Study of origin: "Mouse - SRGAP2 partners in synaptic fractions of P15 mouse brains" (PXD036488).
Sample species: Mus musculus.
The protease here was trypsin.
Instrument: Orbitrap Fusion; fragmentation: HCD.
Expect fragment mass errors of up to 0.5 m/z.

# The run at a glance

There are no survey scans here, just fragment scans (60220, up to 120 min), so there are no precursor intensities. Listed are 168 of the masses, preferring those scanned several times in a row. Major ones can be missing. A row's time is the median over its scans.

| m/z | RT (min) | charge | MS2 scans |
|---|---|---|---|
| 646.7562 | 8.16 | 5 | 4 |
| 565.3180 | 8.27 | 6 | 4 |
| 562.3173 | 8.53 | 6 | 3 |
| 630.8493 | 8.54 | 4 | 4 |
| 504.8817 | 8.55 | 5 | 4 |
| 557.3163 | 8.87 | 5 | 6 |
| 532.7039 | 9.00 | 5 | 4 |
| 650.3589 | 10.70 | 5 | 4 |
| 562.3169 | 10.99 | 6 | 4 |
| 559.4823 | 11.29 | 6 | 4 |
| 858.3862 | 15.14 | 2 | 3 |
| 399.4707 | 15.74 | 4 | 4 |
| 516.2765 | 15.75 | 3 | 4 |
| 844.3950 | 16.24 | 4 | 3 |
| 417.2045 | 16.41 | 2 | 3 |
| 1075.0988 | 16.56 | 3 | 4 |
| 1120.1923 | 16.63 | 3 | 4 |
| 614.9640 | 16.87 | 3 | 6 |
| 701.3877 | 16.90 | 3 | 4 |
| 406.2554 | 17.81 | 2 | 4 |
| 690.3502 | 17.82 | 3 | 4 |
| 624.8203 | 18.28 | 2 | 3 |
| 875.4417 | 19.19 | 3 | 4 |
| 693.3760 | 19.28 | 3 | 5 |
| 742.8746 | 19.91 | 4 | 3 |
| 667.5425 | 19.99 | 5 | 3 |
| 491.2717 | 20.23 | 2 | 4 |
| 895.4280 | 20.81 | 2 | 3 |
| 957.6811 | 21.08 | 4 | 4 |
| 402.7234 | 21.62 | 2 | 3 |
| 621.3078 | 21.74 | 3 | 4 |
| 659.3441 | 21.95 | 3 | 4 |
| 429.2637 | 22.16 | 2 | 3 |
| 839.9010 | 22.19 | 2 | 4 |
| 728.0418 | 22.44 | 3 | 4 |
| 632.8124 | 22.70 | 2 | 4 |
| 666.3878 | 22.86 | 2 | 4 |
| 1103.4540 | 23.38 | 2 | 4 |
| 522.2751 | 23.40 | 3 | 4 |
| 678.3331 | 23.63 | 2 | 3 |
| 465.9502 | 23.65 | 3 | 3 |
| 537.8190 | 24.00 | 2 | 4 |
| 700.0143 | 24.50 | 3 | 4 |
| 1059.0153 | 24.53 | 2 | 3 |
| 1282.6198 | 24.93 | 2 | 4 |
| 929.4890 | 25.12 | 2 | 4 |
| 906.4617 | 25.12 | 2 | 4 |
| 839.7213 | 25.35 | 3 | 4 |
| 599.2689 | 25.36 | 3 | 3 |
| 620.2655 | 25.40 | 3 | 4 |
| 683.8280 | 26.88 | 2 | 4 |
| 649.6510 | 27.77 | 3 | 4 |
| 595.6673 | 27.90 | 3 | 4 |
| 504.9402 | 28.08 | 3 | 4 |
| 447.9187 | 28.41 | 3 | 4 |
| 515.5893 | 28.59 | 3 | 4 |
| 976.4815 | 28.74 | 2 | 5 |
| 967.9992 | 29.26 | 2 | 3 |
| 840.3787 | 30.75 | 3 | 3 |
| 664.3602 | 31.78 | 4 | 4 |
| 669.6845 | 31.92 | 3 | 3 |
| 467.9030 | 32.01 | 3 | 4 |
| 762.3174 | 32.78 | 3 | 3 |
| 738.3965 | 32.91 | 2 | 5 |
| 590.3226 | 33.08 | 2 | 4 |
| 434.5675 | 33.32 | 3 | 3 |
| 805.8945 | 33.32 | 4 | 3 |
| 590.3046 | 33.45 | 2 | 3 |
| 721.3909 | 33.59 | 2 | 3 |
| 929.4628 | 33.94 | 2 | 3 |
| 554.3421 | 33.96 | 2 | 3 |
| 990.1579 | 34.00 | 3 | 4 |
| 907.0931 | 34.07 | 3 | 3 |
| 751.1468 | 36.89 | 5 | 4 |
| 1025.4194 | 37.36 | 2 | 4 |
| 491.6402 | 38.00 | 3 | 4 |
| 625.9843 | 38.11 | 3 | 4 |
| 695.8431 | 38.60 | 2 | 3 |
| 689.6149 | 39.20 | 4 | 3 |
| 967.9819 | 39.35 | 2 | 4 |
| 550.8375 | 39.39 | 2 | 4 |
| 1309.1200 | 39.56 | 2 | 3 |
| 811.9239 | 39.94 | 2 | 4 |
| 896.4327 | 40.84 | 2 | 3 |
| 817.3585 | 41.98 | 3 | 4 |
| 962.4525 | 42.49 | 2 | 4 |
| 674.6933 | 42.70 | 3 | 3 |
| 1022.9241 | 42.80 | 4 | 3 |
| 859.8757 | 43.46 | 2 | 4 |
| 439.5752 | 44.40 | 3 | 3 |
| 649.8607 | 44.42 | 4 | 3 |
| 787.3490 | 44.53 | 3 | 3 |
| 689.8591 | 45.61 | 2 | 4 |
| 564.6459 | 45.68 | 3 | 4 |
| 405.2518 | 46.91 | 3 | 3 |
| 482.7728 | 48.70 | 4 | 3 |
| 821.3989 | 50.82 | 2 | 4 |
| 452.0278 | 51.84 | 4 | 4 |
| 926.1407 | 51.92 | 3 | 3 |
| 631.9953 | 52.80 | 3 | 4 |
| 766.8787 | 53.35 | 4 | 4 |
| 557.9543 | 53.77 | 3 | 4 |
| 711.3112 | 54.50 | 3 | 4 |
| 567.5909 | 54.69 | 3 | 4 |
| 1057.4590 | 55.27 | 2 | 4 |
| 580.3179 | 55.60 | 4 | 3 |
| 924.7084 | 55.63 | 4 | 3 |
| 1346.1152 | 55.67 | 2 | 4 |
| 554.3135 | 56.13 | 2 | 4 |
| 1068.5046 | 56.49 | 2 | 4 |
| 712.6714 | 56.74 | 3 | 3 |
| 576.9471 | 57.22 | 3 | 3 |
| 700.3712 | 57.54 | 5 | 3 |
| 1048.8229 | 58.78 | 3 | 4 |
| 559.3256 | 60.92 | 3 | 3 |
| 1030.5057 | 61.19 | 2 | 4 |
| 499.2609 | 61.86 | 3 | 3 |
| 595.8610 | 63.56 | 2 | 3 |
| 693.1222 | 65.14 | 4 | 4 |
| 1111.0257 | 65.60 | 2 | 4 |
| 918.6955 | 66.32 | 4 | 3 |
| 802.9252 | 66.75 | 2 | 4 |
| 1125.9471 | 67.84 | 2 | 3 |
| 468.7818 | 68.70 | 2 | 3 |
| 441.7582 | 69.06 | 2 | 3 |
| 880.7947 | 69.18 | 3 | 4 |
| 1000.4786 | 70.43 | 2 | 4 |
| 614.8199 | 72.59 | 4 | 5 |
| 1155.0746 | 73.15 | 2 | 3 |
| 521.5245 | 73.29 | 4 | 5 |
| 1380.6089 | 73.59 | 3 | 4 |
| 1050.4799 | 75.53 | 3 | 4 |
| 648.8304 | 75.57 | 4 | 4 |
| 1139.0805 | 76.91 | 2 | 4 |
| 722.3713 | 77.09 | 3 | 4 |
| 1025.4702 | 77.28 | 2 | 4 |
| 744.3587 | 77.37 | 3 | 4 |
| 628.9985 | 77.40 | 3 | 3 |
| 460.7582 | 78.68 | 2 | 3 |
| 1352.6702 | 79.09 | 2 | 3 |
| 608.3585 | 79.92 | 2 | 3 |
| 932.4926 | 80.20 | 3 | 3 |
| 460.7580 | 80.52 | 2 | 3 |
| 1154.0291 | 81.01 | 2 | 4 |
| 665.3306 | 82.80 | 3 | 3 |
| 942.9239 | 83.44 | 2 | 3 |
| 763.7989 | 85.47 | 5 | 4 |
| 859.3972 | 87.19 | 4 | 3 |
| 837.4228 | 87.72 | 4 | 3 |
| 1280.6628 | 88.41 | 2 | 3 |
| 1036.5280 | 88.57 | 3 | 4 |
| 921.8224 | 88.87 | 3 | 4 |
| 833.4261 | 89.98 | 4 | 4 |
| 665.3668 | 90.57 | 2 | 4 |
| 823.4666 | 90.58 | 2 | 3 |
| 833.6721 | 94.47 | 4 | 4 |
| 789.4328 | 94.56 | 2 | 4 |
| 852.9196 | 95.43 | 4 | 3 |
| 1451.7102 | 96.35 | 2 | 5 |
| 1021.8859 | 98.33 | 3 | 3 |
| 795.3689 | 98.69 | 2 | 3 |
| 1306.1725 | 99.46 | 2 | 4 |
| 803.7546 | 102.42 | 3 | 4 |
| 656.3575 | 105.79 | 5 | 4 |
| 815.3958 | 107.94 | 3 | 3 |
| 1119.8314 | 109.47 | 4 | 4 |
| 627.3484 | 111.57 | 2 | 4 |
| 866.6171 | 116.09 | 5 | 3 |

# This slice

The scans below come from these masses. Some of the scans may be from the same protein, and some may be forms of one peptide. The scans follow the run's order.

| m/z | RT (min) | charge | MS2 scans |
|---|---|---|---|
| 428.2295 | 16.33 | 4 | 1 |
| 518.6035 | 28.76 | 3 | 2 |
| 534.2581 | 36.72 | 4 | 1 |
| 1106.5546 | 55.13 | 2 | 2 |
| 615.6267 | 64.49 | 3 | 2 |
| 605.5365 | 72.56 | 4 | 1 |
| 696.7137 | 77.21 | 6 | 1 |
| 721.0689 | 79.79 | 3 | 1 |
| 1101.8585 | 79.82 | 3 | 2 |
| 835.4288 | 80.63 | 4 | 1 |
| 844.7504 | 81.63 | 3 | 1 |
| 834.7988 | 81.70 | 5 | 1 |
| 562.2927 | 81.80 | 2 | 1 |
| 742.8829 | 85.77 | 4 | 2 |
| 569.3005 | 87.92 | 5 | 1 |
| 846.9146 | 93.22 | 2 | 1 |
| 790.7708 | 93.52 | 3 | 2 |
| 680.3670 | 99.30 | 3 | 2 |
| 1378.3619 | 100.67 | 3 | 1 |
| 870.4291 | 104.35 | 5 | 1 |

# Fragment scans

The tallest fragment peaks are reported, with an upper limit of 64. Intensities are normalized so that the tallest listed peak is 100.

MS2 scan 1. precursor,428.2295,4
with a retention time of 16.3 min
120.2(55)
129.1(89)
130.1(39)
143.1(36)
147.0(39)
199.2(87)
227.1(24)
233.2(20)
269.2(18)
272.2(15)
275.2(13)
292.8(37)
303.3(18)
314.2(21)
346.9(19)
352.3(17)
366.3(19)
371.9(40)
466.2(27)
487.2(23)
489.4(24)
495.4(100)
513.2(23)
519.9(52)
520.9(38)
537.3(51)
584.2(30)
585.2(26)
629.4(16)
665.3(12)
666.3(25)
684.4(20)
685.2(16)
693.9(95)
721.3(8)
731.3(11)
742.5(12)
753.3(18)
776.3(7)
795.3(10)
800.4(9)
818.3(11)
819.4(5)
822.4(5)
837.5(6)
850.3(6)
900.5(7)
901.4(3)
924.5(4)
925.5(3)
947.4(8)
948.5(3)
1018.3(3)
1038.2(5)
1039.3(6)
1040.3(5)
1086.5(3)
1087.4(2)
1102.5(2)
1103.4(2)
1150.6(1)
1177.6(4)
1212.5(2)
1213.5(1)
Leading candidate: IIPGSRADFSEAYKR, probability 99%
Protein: 2',3'-cyclic-nucleotide 3'-phosphodiesterase (Cnp, P16330)
Fragment assignments:
ion	m/z
y(2)	303.3
y(3)	466.2
y(4)	537.3
y(4)(2+)	269.2
y(5)	666.3
y(6)	753.3
y(7)	900.5
y(9)	1086.5
y(11)(2+)	665.3
y(12)(2+)	693.9
y(13)(2+)	742.5
y(13)(3+)	495.4
b(2)	227.1
a(2)	199.2
immonium F	120.2
y(7)+i	901.4
y(9)+i	1087.4

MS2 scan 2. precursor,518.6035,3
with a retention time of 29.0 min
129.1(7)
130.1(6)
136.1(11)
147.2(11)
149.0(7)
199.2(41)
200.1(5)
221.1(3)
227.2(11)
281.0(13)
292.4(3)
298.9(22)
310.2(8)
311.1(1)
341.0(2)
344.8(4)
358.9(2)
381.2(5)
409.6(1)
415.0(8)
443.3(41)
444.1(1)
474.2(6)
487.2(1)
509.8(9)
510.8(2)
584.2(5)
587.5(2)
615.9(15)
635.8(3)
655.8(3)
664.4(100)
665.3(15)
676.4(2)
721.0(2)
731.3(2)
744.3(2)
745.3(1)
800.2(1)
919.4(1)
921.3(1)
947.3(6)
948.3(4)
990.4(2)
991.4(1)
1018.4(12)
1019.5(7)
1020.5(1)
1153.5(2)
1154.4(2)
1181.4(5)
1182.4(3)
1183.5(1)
Relative to scan 1, this peptide measures about 156.10 Da lighter. The peaks in common include scan 1's b(2). Moved by the same mass, divided by the ion's charge: scan 1's y(2) to 147.2 (y(1) here), y(3) to 310.2 (y(2) here), y(7) to 744.3 (y(6) here), y(12)(2+) to 615.9 (y(11)(2+) here), y(13)(2+) to 664.4 (y(12)(2+) here).
Leading candidate: IIPGSRADFSEAYK, probability 99%
Protein: 2',3'-cyclic-nucleotide 3'-phosphodiesterase (Cnp, P16330)
Fragment assignments:
ion	m/z
y(1)	147.2
y(2)	310.2
y(5)(2+)	298.9
y(6)	744.3
y(11)(2+)	615.9
y(12)(2+)	664.4
y(12)(3+)	443.3
y(13)(2+)	721.0
b(2)	227.2
y(1)-18	129.1
a(2)	199.2
immonium Y	136.1

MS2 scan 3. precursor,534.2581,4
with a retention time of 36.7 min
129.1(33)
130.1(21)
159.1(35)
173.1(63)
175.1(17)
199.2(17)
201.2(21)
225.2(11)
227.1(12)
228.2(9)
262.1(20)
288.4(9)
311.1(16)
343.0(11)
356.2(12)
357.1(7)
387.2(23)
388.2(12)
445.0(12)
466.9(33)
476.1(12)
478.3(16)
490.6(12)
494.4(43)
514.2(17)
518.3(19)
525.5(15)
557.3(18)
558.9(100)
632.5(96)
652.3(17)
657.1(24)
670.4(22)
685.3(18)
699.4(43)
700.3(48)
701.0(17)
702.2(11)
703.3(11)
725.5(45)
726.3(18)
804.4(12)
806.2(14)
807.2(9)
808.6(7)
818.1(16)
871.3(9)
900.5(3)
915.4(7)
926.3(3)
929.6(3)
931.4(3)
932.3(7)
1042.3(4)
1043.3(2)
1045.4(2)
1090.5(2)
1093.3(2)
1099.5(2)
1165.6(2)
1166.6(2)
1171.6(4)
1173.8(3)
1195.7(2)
Leading candidate: M[+15.9949]QSHGQWFEVDRTEVIR, probability 99%
Protein: Copine-4 (Cpne4, Q8BLR2)
Fragment assignments:
ion	m/z
y(1)	175.1
y(2)	288.4
y(3)	387.2
y(7)(2+)	445.0
y(8)(2+)	494.4
y(9)(2+)	558.9
y(10)(2+)	632.5
y(11)(2+)	725.5
y(13)(2+)	818.1
b(5)	557.3
b(6)	685.3
b(6)(2+)	343.0
b(7)	871.3
y(9)-17	1099.5
immonium W	159.1

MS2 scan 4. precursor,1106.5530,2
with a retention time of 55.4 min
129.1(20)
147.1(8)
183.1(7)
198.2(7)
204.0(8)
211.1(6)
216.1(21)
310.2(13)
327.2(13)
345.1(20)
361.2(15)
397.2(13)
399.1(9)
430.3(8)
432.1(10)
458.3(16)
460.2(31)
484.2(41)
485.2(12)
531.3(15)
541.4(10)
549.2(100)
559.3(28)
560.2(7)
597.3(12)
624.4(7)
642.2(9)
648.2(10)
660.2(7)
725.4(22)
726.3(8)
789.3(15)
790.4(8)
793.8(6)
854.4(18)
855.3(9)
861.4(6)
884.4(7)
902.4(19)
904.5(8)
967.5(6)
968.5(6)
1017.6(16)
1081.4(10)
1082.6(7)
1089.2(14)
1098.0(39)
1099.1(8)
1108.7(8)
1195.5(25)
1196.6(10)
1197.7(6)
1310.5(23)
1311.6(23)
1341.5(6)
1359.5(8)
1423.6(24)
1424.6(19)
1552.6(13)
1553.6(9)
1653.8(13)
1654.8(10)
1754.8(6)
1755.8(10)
Leading candidate: SKELTTEIDNNIEQISSYK, probability 99%
Protein: Keratin, type I cytoskeletal 10 (KRT10, P13645, Homo sapiens) (or a close relative), a common contaminant
Fragment assignments:
ion	m/z
y(1)	147.1
y(2)	310.2
y(3)	397.2
y(4)	484.2
y(5)	597.3
y(6)	725.4
y(7)	854.4
y(8)	967.5
y(9)	1081.4
y(10)	1195.5
y(11)	1310.5
y(12)	1423.6
y(13)	1552.6
y(14)	1653.8
y(15)	1754.8
b(2)	216.1
b(3)	345.1
b(4)	458.3
b(5)	559.3
b(6)	660.2
b(7)	789.3
b(8)	902.4
b(9)	1017.6
y(1)-18	129.1
b(2)-18	198.2
b(3)-18	327.2
b(6)-18	642.2
b(8)-18	884.4
b(12)-17	1341.5
a(4)	430.3
a(5)	531.3
y(9)(2+) or b(5)-18	541.4
y(4)+i	485.2
b(5)+i	560.2
y(6)+i	726.3
b(7)+i	790.4
y(7)+i	855.3
y(9)+i	1082.6
y(10)+i	1196.6
y(11)+i	1311.6
y(12)+i	1424.6
y(13)+i	1553.6
y(14)+i	1654.8

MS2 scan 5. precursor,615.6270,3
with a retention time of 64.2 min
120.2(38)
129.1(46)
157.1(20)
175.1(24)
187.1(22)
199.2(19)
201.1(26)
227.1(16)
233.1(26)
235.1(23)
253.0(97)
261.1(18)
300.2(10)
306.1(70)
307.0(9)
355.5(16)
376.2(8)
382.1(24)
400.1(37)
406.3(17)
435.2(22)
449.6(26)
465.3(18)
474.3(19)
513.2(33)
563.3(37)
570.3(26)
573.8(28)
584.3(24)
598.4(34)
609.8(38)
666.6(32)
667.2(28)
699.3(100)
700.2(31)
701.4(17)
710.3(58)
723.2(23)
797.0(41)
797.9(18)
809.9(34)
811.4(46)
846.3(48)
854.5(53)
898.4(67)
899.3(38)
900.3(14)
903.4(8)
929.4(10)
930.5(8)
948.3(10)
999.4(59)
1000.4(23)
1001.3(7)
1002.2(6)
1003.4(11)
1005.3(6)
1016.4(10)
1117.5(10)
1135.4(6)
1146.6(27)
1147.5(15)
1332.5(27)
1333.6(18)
Leading candidate: HDFIGEFTSTFKEMR, probability 99%
Protein: Copine-4 (Cpne4, Q8BLR2)
Fragment assignments:
ion	m/z
y(1)	175.1
y(2)	306.1
y(3)	435.2
y(4)	563.3
y(5)	710.3
y(6)	811.4
y(6)(2+)	406.3
y(7)	898.4
y(7)(2+)	449.6
y(7)(3+)	300.2
y(8)	999.4
y(9)	1146.6
y(9)(2+)	573.8
y(11)	1332.5
y(11)(2+)	666.6
y(12)(2+)	723.2
y(13)(2+)	797.0
y(14)(2+)	854.5
b(2)	253.0
b(3)	400.1
b(4)	513.2
b(5)	570.3
b(6)	699.3
b(7)	846.3
b(8)(2+)	474.3
b(10)	1135.4
y(1)-18	157.1
b(2)-18	235.1
b(3)-18	382.1
b(8)-18	929.4
b(8)-18(2+)	465.3
b(9)-18	1016.4
b(10)-18	1117.5
p-18(3+)	609.8
immonium F	120.2
b(6)+i	700.2
y(7)+i	899.3
y(8)+i	1000.4
y(9)+i	1147.5
y(11)+i	1333.6

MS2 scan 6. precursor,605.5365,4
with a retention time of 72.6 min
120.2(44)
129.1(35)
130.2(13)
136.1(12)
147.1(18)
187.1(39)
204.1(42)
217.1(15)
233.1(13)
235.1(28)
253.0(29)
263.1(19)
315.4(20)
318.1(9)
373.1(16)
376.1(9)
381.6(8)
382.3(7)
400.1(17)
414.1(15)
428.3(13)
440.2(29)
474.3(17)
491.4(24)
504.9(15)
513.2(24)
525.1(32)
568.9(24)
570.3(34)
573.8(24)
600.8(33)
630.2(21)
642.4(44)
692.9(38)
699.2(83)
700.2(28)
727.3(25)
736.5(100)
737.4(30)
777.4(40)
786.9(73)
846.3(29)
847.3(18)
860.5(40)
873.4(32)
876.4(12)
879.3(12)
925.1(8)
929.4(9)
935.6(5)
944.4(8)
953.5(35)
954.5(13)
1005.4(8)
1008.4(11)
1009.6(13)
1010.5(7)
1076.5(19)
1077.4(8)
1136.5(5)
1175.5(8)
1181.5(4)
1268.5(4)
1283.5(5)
Leading candidate: HDFIGEFTSTFKEMRGAMEGK at M+1, probability 99%
Protein: Copine-4 (Cpne4, Q8BLR2)
Fragment assignments:
ion	m/z
y(1)	147.1
y(2)	204.1
y(8)	879.3
y(8)(2+)	440.2
y(9)	1008.4
y(9)(2+)	504.9
y(10)(2+)	568.9
y(11)	1283.5
y(11)(2+)	642.4
y(12)(2+)	692.9
y(13)(2+)	736.5
y(13)(3+)	491.4
y(14)(2+)	786.9
y(14)(3+)	525.1
y(15)(2+)	860.5
y(16)(2+)	925.1
y(17)(2+)	953.5
b(2)	253.0
b(3)	400.1
b(4)	513.2
b(5)	570.3
b(6)	699.2
b(7)	846.3
b(8)(2+)	474.3
y(1)-18	129.1
y(2)-17	187.1
y(13)-18(2+)	727.3
y(17)-18(2+)	944.4
b(2)-18	235.1
b(8)-18	929.4
p-18(4+)	600.8
immonium F	120.2
b(6)+i	700.2
b(7)+i	847.3

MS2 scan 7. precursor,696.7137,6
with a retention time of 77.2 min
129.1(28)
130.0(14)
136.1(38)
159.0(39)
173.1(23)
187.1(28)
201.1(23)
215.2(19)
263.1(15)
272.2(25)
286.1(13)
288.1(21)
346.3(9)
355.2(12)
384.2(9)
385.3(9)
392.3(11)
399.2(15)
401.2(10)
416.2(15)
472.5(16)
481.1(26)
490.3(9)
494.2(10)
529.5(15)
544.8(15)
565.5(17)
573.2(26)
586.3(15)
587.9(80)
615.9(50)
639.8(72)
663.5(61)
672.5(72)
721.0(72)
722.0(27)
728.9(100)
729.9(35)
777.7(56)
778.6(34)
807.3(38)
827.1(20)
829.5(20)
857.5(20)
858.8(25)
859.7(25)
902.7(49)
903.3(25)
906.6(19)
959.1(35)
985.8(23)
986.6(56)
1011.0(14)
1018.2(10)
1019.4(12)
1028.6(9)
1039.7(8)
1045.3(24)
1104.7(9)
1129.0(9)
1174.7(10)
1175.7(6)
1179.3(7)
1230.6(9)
Leading candidate: TGELPHLRNPDILVGENDLTALSYLHEPAVLHNLRVR at M+3, probability 90% / TGELPHLRNPDILVGEN[+0.9840]DLTALSYLHEPAVLHNLRVR at M+2, probability 5%
Protein: Unconventional myosin-Va (Myo5a, Q99104)
Fragment assignments, assuming the first:
ion	m/z
y(4)(2+)	272.2
y(10)	1174.7
y(10)(2+)	587.9
y(12)(2+)	721.0
y(13)(2+)	777.7
y(15)(2+)	902.7
y(16)(2+)	959.1
y(18)(2+)	1045.3
b(2)	159.0
b(3)	288.1
b(4)	401.2
b(11)	1230.6
b(11)(2+)	615.9
b(12)(2+)	672.5
b(15)(2+)	807.3
b(21)(2+)	1129.0
immonium Y	136.1
y(10)+i	1175.7

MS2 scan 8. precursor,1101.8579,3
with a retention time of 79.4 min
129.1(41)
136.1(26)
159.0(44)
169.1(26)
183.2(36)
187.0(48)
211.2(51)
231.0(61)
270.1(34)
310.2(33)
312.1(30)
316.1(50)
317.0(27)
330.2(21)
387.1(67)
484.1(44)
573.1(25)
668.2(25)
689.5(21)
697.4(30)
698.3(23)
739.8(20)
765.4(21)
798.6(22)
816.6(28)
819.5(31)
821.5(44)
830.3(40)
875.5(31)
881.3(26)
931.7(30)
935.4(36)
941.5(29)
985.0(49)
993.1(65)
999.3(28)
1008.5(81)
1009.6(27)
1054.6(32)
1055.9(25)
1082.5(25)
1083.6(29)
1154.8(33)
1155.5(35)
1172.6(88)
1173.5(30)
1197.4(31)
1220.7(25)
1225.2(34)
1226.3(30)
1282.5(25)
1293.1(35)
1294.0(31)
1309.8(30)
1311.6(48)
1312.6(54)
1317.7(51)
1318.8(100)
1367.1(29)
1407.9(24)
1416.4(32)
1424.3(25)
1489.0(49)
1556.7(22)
Leading candidate: DAEAWFNEKSKELTTEIDNN[+0.9840]IEQISSYK, probability 40% / DAEAWFNEKSKELTTEIDNNIEQ[+0.9840]ISSYK, probability 40% / DAEAWFNEKSKELTTEIDN[+0.9840]NIEQISSYK, probability 15%
Protein: Keratin, type I cytoskeletal 10 (KRT10, P13645, Homo sapiens) (or a close relative), a common contaminant
Fragment assignments, assuming the first:
ion	m/z
y(2)	310.2
y(4)	484.1
y(9)	1082.5
y(11)	1311.6
y(16)(2+)	935.4
y(17)(2+)	999.3
y(22)(2+)	1293.1
b(2)	187.0
b(3)	316.1
b(4)	387.1
b(5)	573.1
b(18)(2+)	1054.6
y(1)-18	129.1
b(2)-18	169.1
b(16)-18(2+)	931.7
immonium Y	136.1
immonium W	159.0

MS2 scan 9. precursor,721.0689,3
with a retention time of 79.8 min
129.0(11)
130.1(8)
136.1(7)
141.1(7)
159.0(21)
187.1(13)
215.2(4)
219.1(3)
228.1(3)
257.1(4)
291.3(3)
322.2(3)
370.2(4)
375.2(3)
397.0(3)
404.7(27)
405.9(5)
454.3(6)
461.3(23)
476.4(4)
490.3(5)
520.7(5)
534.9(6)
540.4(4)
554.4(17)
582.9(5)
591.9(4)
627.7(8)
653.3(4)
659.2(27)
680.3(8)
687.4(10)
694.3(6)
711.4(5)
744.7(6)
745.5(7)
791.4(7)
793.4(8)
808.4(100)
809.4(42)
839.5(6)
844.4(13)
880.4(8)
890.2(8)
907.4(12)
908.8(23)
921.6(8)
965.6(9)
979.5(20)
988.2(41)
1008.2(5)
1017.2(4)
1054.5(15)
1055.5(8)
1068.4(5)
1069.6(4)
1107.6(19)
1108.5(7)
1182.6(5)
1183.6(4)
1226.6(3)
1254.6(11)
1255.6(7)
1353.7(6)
Leading candidate: GEPVLRDIVQFVPFRNFK, probability 99%
Protein: Copine-4 (Cpne4, Q8BLR2)
Fragment assignments:
ion	m/z
y(5)	711.4
y(6)	808.4
y(6)(2+)	404.7
y(7)	907.4
y(7)(2+)	454.3
y(8)	1054.5
y(9)	1182.6
y(9)(2+)	591.9
y(14)(2+)	890.2
y(16)(2+)	988.2
y(16)(3+)	659.2
b(2)	187.1
b(8)	880.4
b(9)	979.5
b(9)(2+)	490.3
b(10)	1107.6
b(10)(2+)	554.4
b(11)	1254.6
b(11)(2+)	627.7
b(12)	1353.7
b(17)(2+)	1008.2
y(1)-18	129.0
y(5)-17	694.3
y(6)-17	791.4
a(2)	159.0
y(6)+i	809.4
y(8)+i	1055.5
b(10)+i	1108.5
y(9)+i	1183.6
b(11)+i	1255.6

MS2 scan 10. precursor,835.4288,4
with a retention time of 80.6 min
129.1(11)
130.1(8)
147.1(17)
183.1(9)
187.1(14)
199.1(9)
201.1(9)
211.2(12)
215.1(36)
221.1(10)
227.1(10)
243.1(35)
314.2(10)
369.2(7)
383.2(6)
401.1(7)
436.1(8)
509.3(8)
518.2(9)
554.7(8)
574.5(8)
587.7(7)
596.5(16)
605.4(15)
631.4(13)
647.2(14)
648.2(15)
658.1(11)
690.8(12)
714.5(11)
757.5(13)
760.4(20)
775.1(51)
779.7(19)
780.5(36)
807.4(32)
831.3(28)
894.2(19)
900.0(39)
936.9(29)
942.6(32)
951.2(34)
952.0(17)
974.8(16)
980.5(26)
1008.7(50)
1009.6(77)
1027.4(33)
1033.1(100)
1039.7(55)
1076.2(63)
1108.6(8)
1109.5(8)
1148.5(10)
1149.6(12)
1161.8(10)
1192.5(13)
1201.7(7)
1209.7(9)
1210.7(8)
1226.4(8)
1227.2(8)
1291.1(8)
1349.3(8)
Leading candidate: IEASLQHEITRLTNENLDLMEQLEKQDK, probability 99%
Protein: a variant or close relative of Unconventional myosin-Va (Myo5a, Q99104)
Fragment assignments:
ion	m/z
y(1)	147.1
y(4)	518.2
y(5)	647.2
y(6)	760.4
y(8)(2+)	509.3
y(9)	1148.5
y(10)(2+)	631.4
y(16)(2+)	974.8
y(18)(2+)	1109.5
y(22)(2+)	1349.3
y(22)(3+)	900.0
y(23)(3+)	942.6
y(24)(3+)	980.5
y(25)(3+)	1009.6
y(26)(3+)	1033.1
y(27)(3+)	1076.2
b(2)	243.1
b(3)	314.2
b(4)	401.1
b(4)(2+)	201.1
b(18)(2+)	1039.7
b(20)(2+)	1161.8
b(20)(3+)	775.1
b(21)(2+)	1226.4
y(1)-18	129.1
b(4)-18	383.2
a(2)	215.1

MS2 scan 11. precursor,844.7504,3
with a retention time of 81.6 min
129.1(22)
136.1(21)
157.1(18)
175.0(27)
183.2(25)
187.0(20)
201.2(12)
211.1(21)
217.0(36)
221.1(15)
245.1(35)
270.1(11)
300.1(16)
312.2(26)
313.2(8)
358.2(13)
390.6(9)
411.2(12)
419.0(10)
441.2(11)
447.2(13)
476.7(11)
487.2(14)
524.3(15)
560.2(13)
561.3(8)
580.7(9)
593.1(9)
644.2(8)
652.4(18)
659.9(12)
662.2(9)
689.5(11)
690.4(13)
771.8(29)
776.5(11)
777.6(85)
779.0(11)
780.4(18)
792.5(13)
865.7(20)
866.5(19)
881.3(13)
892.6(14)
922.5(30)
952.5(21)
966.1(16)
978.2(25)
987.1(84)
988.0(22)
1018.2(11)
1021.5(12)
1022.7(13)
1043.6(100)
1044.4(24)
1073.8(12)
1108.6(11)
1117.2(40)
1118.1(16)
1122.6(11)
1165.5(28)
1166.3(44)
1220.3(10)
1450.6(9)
Leading candidate: SDPFLEIFRMNDDATQQLVHR, probability 99%
Protein: Copine-4 (Cpne4, Q8BLR2)
Fragment assignments:
ion	m/z
y(2)	312.2
y(3)	411.2
y(4)	524.3
y(5)	652.4
y(6)	780.4
y(7)	881.3
y(8)	952.5
y(13)(2+)	792.5
y(15)(2+)	922.5
y(16)(2+)	987.1
y(17)(2+)	1043.6
y(18)(2+)	1117.2
y(19)(3+)	777.6
b(3)	300.1
b(4)	447.2
b(5)	560.2
b(6)	689.5
y(1)-18 or y(2)(2+)	157.1
y(1) or a(2)	175.0
y(12)(3+) or y(8)(2+)	476.7
y(19)(2+) or y(10)-17	1165.5

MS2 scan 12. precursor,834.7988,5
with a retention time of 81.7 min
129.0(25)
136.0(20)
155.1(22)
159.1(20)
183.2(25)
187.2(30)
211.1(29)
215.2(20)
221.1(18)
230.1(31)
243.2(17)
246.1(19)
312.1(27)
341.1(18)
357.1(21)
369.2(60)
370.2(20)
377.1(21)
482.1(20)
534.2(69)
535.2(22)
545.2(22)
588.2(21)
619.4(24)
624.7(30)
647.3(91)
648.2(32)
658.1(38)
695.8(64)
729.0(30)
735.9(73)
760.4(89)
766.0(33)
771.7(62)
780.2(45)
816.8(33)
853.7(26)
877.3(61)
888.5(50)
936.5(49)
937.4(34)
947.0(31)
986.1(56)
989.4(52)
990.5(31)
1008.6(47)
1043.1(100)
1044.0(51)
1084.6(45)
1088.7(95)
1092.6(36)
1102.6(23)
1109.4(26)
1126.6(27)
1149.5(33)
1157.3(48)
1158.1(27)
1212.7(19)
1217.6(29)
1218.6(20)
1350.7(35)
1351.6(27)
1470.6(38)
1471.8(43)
Leading candidate: NHEEEM[+15.9949]KDLRNVSTGDVNVEMNAAPGVDLTQLLNNMR, probability 85%
Protein: Keratin, type I cytoskeletal 10 (KRT10, P13645, Homo sapiens) (or a close relative), a common contaminant
Fragment assignments:
ion	m/z
y(4)	534.2
y(5)	647.3
y(6)	760.4
y(7)	888.5
y(8)	989.4
y(9)	1102.6
y(10)	1217.6
y(13)	1470.6
y(13)(2+)	735.9
b(16)(2+)	936.5
b(17)(2+)	986.1
b(18)(2+)	1043.1
b(18)(3+)	695.8
b(19)(2+)	1092.6
b(19)(3+)	729.0
b(20)(2+)	1157.3
b(22)(3+)	853.7
b(23)(3+)	877.3
b(24)(2+)	1350.7
a(4)	482.1
b(20)(3+) or y(14)(2+)	771.7
y(4)+i	535.2
y(5)+i	648.2
y(8)+i	990.5
y(10)+i	1218.6
y(13)+i	1471.8

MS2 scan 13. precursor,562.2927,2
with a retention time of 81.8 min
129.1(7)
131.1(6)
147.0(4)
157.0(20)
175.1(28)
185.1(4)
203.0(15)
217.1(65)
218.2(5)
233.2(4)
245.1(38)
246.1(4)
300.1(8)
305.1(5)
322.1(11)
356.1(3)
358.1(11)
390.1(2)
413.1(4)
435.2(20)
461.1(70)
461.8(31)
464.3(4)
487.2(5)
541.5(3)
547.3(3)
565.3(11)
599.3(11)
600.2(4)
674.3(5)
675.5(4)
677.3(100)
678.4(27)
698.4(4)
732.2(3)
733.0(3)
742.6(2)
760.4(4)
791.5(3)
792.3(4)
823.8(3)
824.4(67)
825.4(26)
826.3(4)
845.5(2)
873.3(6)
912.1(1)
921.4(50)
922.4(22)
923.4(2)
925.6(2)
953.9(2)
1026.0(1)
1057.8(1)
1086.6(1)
Leading candidate: SDPFLEIFR, probability 99%
Protein: Copine-4 (Cpne4, Q8BLR2)
Fragment assignments:
ion	m/z
y(1)	175.1
y(2)	322.1
y(3)	435.2
y(5)	677.3
y(6)	824.4
y(7)	921.4
y(7)(2+)	461.1
b(2)	203.0
b(3)	300.1
y(1)-18	157.0
y(2)-17	305.1
y(4)-17	547.3
b(2)-18	185.1
y(5)+i	678.4
y(6)+i	825.4
y(7)+i	922.4

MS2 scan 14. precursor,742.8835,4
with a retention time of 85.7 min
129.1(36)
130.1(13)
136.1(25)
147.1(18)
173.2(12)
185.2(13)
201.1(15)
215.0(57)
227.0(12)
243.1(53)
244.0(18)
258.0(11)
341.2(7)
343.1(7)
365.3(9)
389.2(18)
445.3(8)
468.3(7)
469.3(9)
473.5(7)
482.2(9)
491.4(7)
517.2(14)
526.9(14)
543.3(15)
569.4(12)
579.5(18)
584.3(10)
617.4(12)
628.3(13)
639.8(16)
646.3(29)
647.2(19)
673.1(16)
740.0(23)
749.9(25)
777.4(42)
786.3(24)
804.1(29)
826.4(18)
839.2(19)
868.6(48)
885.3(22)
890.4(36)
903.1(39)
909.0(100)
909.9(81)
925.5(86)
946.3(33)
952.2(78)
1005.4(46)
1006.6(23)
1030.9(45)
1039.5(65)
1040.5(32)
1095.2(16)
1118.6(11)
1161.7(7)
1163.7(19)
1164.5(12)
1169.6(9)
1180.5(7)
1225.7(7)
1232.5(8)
Leading candidate: IEASLQHEITRLTNENLDLMEQLEK at M+1, probability 99%
Protein: a variant or close relative of Unconventional myosin-Va (Myo5a, Q99104)
Fragment assignments:
ion	m/z
y(1)	147.1
y(3)	389.2
y(4)	517.2
y(5)	646.3
y(6)	777.4
y(7)	890.4
y(8)	1005.4
y(9)	1118.6
y(10)	1232.5
y(17)(2+)	1030.9
y(18)(2+)	1095.2
y(19)(2+)	1163.7
y(23)(3+)	909.0
y(24)(3+)	952.2
b(2)	243.1
b(4)(2+)	201.1
b(11)(2+)	639.8
b(14)(2+)	804.1
b(15)(2+)	868.6
b(15)(3+)	579.5
b(16)(2+)	925.5
b(18)(2+)	1039.5
b(20)(2+)	1161.7
y(1)-18	129.1
y(5)-18	628.3
a(2)	215.0
y(8)+i	1006.6

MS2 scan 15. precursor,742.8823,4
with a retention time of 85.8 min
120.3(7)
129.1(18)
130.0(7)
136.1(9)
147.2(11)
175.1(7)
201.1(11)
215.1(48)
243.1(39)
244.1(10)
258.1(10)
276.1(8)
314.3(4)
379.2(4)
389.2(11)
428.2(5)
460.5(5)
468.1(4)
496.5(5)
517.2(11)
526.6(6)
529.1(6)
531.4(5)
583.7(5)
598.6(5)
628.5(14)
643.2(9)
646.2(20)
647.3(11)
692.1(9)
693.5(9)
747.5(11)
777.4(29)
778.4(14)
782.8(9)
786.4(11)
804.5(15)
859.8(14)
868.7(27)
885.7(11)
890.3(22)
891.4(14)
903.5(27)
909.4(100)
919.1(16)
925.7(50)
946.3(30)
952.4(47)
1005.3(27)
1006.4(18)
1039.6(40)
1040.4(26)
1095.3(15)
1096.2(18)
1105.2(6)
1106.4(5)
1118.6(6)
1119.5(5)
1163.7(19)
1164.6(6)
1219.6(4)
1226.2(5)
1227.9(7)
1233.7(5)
Leading candidate: IEASLQHEITRLTNENLDLMEQLEK at M+1, probability 80% / IEASLQ[+0.9840]HEITRLTNENLDLMEQLEK, probability 10%
Protein: a variant or close relative of Unconventional myosin-Va (Myo5a, Q99104)
Fragment assignments, assuming the first:
ion	m/z
y(1)	147.2
y(2)	276.1
y(4)	517.2
y(5)	646.2
y(6)	777.4
y(7)	890.3
y(8)	1005.3
y(9)	1118.6
y(18)(2+)	1095.3
y(19)(2+)	1163.7
y(20)(2+)	1227.9
y(22)(3+)	885.7
y(23)(3+)	909.4
y(24)(3+)	952.4
b(2)	243.1
b(4)(2+)	201.1
b(15)(2+)	868.7
b(16)(2+)	925.7
b(18)(2+)	1039.6
b(18)(3+)	693.5
b(19)(2+)	1096.2
b(21)(2+)	1226.2
y(1)-18	129.1
a(2)	215.1
y(2)-18 or b(5)(2+)	258.1
y(3) or y(6)(2+)	389.2
b(15)-17(2+) or b(15)-18(2+)	859.8
y(6)+i	778.4
y(7)+i	891.4
y(8)+i	1006.4

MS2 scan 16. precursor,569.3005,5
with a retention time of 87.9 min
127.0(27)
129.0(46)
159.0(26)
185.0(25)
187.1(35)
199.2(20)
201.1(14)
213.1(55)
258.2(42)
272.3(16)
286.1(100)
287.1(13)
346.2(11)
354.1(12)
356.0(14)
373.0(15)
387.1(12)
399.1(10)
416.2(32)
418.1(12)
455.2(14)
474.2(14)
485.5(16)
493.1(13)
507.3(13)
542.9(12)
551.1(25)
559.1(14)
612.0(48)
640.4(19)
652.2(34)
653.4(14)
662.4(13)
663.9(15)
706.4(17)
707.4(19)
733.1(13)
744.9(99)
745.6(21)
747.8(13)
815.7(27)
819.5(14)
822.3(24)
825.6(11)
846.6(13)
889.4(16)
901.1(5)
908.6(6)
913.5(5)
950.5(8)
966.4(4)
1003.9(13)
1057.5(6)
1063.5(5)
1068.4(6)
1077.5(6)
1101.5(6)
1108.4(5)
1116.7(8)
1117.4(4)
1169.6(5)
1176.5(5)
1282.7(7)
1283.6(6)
Leading candidate: VWIPDPEEVWKSAELLKDYKPGDK, probability 99%
Protein: Unconventional myosin-Va (Myo5a, Q99104)
Fragment assignments:
ion	m/z
y(4)	416.2
y(6)	707.4
y(6)(2+)	354.1
y(7)	822.3
y(8)	950.5
y(9)	1063.5
y(10)	1176.5
y(15)(2+)	889.4
y(17)(2+)	1003.9
y(19)(2+)	1116.7
y(19)(3+)	744.9
y(21)(3+)	815.7
b(2)	286.1
b(8)	966.4
y(1)-18	129.0
a(2)	258.2
b(3) or y(4)-17	399.1
immonium W	159.0

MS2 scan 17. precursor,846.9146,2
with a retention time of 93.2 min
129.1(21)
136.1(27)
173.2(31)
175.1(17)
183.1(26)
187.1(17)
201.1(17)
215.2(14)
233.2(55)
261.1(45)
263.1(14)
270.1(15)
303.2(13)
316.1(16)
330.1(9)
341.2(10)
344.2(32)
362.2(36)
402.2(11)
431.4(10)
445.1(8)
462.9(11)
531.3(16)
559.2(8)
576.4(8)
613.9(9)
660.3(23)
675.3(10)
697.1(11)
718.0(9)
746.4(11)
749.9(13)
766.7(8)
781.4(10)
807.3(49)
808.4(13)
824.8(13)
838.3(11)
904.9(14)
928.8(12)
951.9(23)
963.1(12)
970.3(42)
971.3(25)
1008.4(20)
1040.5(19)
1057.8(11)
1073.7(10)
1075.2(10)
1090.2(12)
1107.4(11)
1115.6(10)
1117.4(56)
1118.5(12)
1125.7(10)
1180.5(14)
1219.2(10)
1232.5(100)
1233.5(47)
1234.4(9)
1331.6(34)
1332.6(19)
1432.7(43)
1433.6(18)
Leading candidate: LFTVDFYFEEVQR, probability 99%
Protein: Copine-4 (Cpne4, Q8BLR2)
Fragment assignments:
ion	m/z
y(1)	175.1
y(2)	303.2
y(3)	402.2
y(4)	531.3
y(5)	660.3
y(6)	807.3
y(7)	970.3
y(8)	1117.4
y(9)	1232.5
y(10)	1331.6
y(11)	1432.7
b(2)	261.1
b(3)	362.2
b(5)	576.4
b(3)-18	344.2
a(2)	233.2
y(8)(2+) or b(5)-17	559.2
immonium Y	136.1
y(6)+i	808.4
y(7)+i	971.3
y(8)+i	1118.5
y(9)+i	1233.5
y(10)+i	1332.6
y(11)+i	1433.6

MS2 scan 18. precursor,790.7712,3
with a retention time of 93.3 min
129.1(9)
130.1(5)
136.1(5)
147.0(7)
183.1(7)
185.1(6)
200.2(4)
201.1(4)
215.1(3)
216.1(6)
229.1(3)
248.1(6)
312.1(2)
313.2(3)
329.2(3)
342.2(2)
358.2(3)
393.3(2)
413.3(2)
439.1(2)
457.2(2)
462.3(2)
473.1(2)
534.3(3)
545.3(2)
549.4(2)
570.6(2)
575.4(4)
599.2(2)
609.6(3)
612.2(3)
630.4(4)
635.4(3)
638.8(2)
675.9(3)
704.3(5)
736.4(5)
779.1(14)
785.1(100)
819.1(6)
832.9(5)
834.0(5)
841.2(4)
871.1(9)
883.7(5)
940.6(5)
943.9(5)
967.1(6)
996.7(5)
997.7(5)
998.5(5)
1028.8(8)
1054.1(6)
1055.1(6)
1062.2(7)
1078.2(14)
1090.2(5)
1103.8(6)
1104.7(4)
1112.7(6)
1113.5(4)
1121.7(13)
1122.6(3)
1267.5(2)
Leading candidate: QSVEADINGLRRVLDELTLTK, probability 99%
Protein: Keratin, type I cytoskeletal 10 (KRT10, P13645, Homo sapiens) (or a close relative), a common contaminant
Fragment assignments:
ion	m/z
y(1)	147.0
y(2)	248.1
y(4)	462.3
y(5)	575.4
y(6)	704.3
y(15)(2+)	871.1
y(18)(2+)	1028.8
y(19)(2+)	1078.2
y(20)(2+)	1121.7
b(2)	216.1
b(6)	630.4
b(15)(2+)	834.0
b(19)(2+)	1062.2
y(1)-18	129.1
b(6)-18	612.2
p-18(3+)	785.1

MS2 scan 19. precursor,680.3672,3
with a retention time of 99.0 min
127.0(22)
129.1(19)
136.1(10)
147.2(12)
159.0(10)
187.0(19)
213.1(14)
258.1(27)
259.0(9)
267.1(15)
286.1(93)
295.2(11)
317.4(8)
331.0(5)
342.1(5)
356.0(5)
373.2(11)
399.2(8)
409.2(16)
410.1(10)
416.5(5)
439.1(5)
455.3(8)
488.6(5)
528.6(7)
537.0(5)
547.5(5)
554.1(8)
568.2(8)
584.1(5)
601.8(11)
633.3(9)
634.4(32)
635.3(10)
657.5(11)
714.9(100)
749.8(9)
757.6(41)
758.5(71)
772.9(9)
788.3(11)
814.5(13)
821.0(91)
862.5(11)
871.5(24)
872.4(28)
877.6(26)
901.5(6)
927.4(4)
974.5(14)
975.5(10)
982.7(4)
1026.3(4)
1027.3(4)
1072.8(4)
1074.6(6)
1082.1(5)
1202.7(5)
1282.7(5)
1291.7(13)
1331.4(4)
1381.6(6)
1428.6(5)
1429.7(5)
Relative to scan 16, the neutral mass is about 803.39 Da lighter. The peaks in common include that scan's b(2). Shifted by that mass, divided by the ion's charge: that scan's y(8) to 147.2 (y(1) here), y(10) to 373.2 (y(3) here), y(17)(2+) to 601.8 (y(10)(2+) here), y(19)(2+) to 714.9 (y(12)(2+) here).
Leading candidate: VWIPDPEEVWKSAELLK, probability 99%
Protein: Unconventional myosin-Va (Myo5a, Q99104)
Fragment assignments:
ion	m/z
y(1)	147.2
y(3)	373.2
y(3)(2+)	187.0
y(7)	788.3
y(8)	974.5
y(10)	1202.7
y(10)(2+)	601.8
y(12)	1428.6
y(12)(2+)	714.9
y(14)(2+)	821.0
y(15)(2+)	877.6
b(2)	286.1
b(3)	399.2
y(1)-18	129.1
y(11)-18(2+)	657.5
a(2)	258.1
immonium W	159.0
y(8)+i	975.5
y(12)+i	1429.7

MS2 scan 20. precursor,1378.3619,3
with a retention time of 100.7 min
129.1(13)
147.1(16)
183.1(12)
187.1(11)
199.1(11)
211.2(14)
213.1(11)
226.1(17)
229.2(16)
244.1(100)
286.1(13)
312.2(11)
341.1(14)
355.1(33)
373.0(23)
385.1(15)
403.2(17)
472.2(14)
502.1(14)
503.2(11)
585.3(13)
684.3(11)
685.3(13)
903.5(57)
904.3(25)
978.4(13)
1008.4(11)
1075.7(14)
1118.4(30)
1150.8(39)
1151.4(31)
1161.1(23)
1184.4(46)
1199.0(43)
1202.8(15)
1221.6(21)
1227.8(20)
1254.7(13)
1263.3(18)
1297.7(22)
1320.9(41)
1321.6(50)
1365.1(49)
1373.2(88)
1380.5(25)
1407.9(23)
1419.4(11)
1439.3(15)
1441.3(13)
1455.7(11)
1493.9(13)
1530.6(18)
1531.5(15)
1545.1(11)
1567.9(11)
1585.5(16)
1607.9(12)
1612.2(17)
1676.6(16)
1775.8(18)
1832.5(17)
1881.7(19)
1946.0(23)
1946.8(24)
Leading candidate: VLVLDDTNHERERLDQLFEMADQYQYQVVLVEPK, probability 90%
Protein: 2',3'-cyclic-nucleotide 3'-phosphodiesterase (Cnp, P16330)
Fragment assignments:
ion	m/z
y(1)	147.1
y(2)	244.1
y(3)	373.0
y(3)(2+)	187.1
y(4)	472.2
y(5)	585.3
y(6)	684.3
y(10)	1202.8
y(12)	1493.9
y(29)(3+)	1199.0
b(2)	213.1
b(3)	312.2
b(15)(2+)	903.5
b(20)(2+)	1227.8
b(21)(2+)	1263.3
b(22)(2+)	1320.9
b(25)(2+)	1530.6
b(26)(2+)	1612.2
b(28)(3+)	1150.8
b(32)(3+)	1297.7
y(1)-18	129.1
y(2)-18	226.1
y(3)-18	355.1
b(10)-18	1118.4

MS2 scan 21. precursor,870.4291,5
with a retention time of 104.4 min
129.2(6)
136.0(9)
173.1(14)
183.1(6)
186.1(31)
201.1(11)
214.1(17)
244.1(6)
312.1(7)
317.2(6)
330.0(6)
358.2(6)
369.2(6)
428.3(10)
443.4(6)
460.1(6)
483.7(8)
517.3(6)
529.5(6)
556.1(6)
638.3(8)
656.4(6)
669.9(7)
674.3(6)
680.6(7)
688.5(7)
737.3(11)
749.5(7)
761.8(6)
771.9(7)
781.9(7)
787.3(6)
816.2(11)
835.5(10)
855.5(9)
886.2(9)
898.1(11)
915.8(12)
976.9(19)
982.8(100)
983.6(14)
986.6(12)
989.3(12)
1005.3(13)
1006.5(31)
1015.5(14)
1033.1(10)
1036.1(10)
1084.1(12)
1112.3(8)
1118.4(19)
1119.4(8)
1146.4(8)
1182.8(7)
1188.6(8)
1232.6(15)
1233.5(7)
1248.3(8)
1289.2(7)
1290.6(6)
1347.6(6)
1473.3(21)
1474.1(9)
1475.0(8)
Leading candidate: NVSTGDVNVEMNAAPGVDLTQLLNNMRSQYEQLAEQNRK at M+1, probability 85%
Protein: Keratin, type I cytoskeletal 10 (KRT10, P13645, Homo sapiens) (or a close relative), a common contaminant
Fragment assignments:
ion	m/z
y(5)	674.3
y(8)	986.6
y(16)(2+)	1005.3
y(21)(2+)	1289.2
y(22)(3+)	898.1
y(25)(2+)	1473.3
y(25)(3+)	982.8
y(26)(3+)	1006.5
b(2)	214.1
b(8)	787.3
b(10)	1015.5
b(11)	1146.4
y(1)-18	129.2
a(2)	186.1
b(9) or b(18)(2+)	886.2
y(18)(2+) or a(11)	1118.4
y(20)(2+) or a(12)	1232.6
immonium Y	136.0

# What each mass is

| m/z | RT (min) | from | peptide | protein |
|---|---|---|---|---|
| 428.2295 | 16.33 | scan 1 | IIPGSRADFSEAYKR | Cnp |
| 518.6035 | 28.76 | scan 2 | IIPGSRADFSEAYK | Cnp |
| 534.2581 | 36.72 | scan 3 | M[+15.9949]QSHGQWFEVDRTEVIR | Cpne4 |
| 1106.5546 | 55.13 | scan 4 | SKELTTEIDNNIEQISSYK | KRT10 of Homo sapiens (or a close relative), a contaminant |
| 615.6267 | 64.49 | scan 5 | HDFIGEFTSTFKEMR | Cpne4 |
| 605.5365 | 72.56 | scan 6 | HDFIGEFTSTFKEMRGAMEGK at M+1 | Cpne4 |
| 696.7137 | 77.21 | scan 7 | TGELPHLRNPDILVGENDLTALSYLHEPAVLHNLRVR at M+3 | Myo5a |
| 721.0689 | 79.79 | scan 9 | GEPVLRDIVQFVPFRNFK | Cpne4 |
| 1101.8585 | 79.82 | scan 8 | DAEAWFNEKSKELTTEIDNN[+0.9840]IEQISSYK (site uncertain) | KRT10 of Homo sapiens (or a close relative), a contaminant |
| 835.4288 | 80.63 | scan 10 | IEASLQHEITRLTNENLDLMEQLEKQDK | a variant or close relative of Myo5a |
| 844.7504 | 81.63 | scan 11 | SDPFLEIFRMNDDATQQLVHR | Cpne4 |
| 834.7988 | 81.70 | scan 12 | NHEEEM[+15.9949]KDLRNVSTGDVNVEMNAAPGVDLTQLLNNMR | KRT10 of Homo sapiens (or a close relative), a contaminant |
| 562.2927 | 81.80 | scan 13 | SDPFLEIFR | Cpne4 |
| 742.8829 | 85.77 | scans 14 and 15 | IEASLQHEITRLTNENLDLMEQLEK at M+1 | a variant or close relative of Myo5a |
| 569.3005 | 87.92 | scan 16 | VWIPDPEEVWKSAELLKDYKPGDK | Myo5a |
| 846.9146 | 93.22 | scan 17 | LFTVDFYFEEVQR | Cpne4 |
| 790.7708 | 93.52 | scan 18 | QSVEADINGLRRVLDELTLTK | KRT10 of Homo sapiens (or a close relative), a contaminant |
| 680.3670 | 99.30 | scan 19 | VWIPDPEEVWKSAELLK | Myo5a |
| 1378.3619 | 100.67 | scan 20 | VLVLDDTNHERERLDQLFEMADQYQYQVVLVEPK | Cnp |
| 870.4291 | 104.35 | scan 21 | NVSTGDVNVEMNAAPGVDLTQLLNNMRSQYEQLAEQNRK at M+1 | KRT10 of Homo sapiens (or a close relative), a contaminant |

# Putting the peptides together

- Scans 1, 2 and 20: 3 peptides of 2',3'-cyclic-nucleotide 3'-phosphodiesterase (Cnp, P16330). These scans cover residues 88-102 and 117-150 of its 420 residues.
- Scans 3, 5, 6, 9, 11, 13 and 17: 7 peptides of Copine-4 (Cpne4, Q8BLR2). These scans cover residues 52-68, 78-90, 175-195, 239-259 and 495-512 of its 557 residues.
- Scans 4, 8, 12, 18 and 21: 5 peptides of Keratin, type I cytoskeletal 10 (KRT10, P13645, Homo sapiens), a common contaminant. These scans cover residues 246-266 and 286-362 of its 584 residues.
- Scans 7, 10, 14, 15, 16 and 19: 5 peptides of Unconventional myosin-Va (Myo5a, Q99104) or of its close relatives.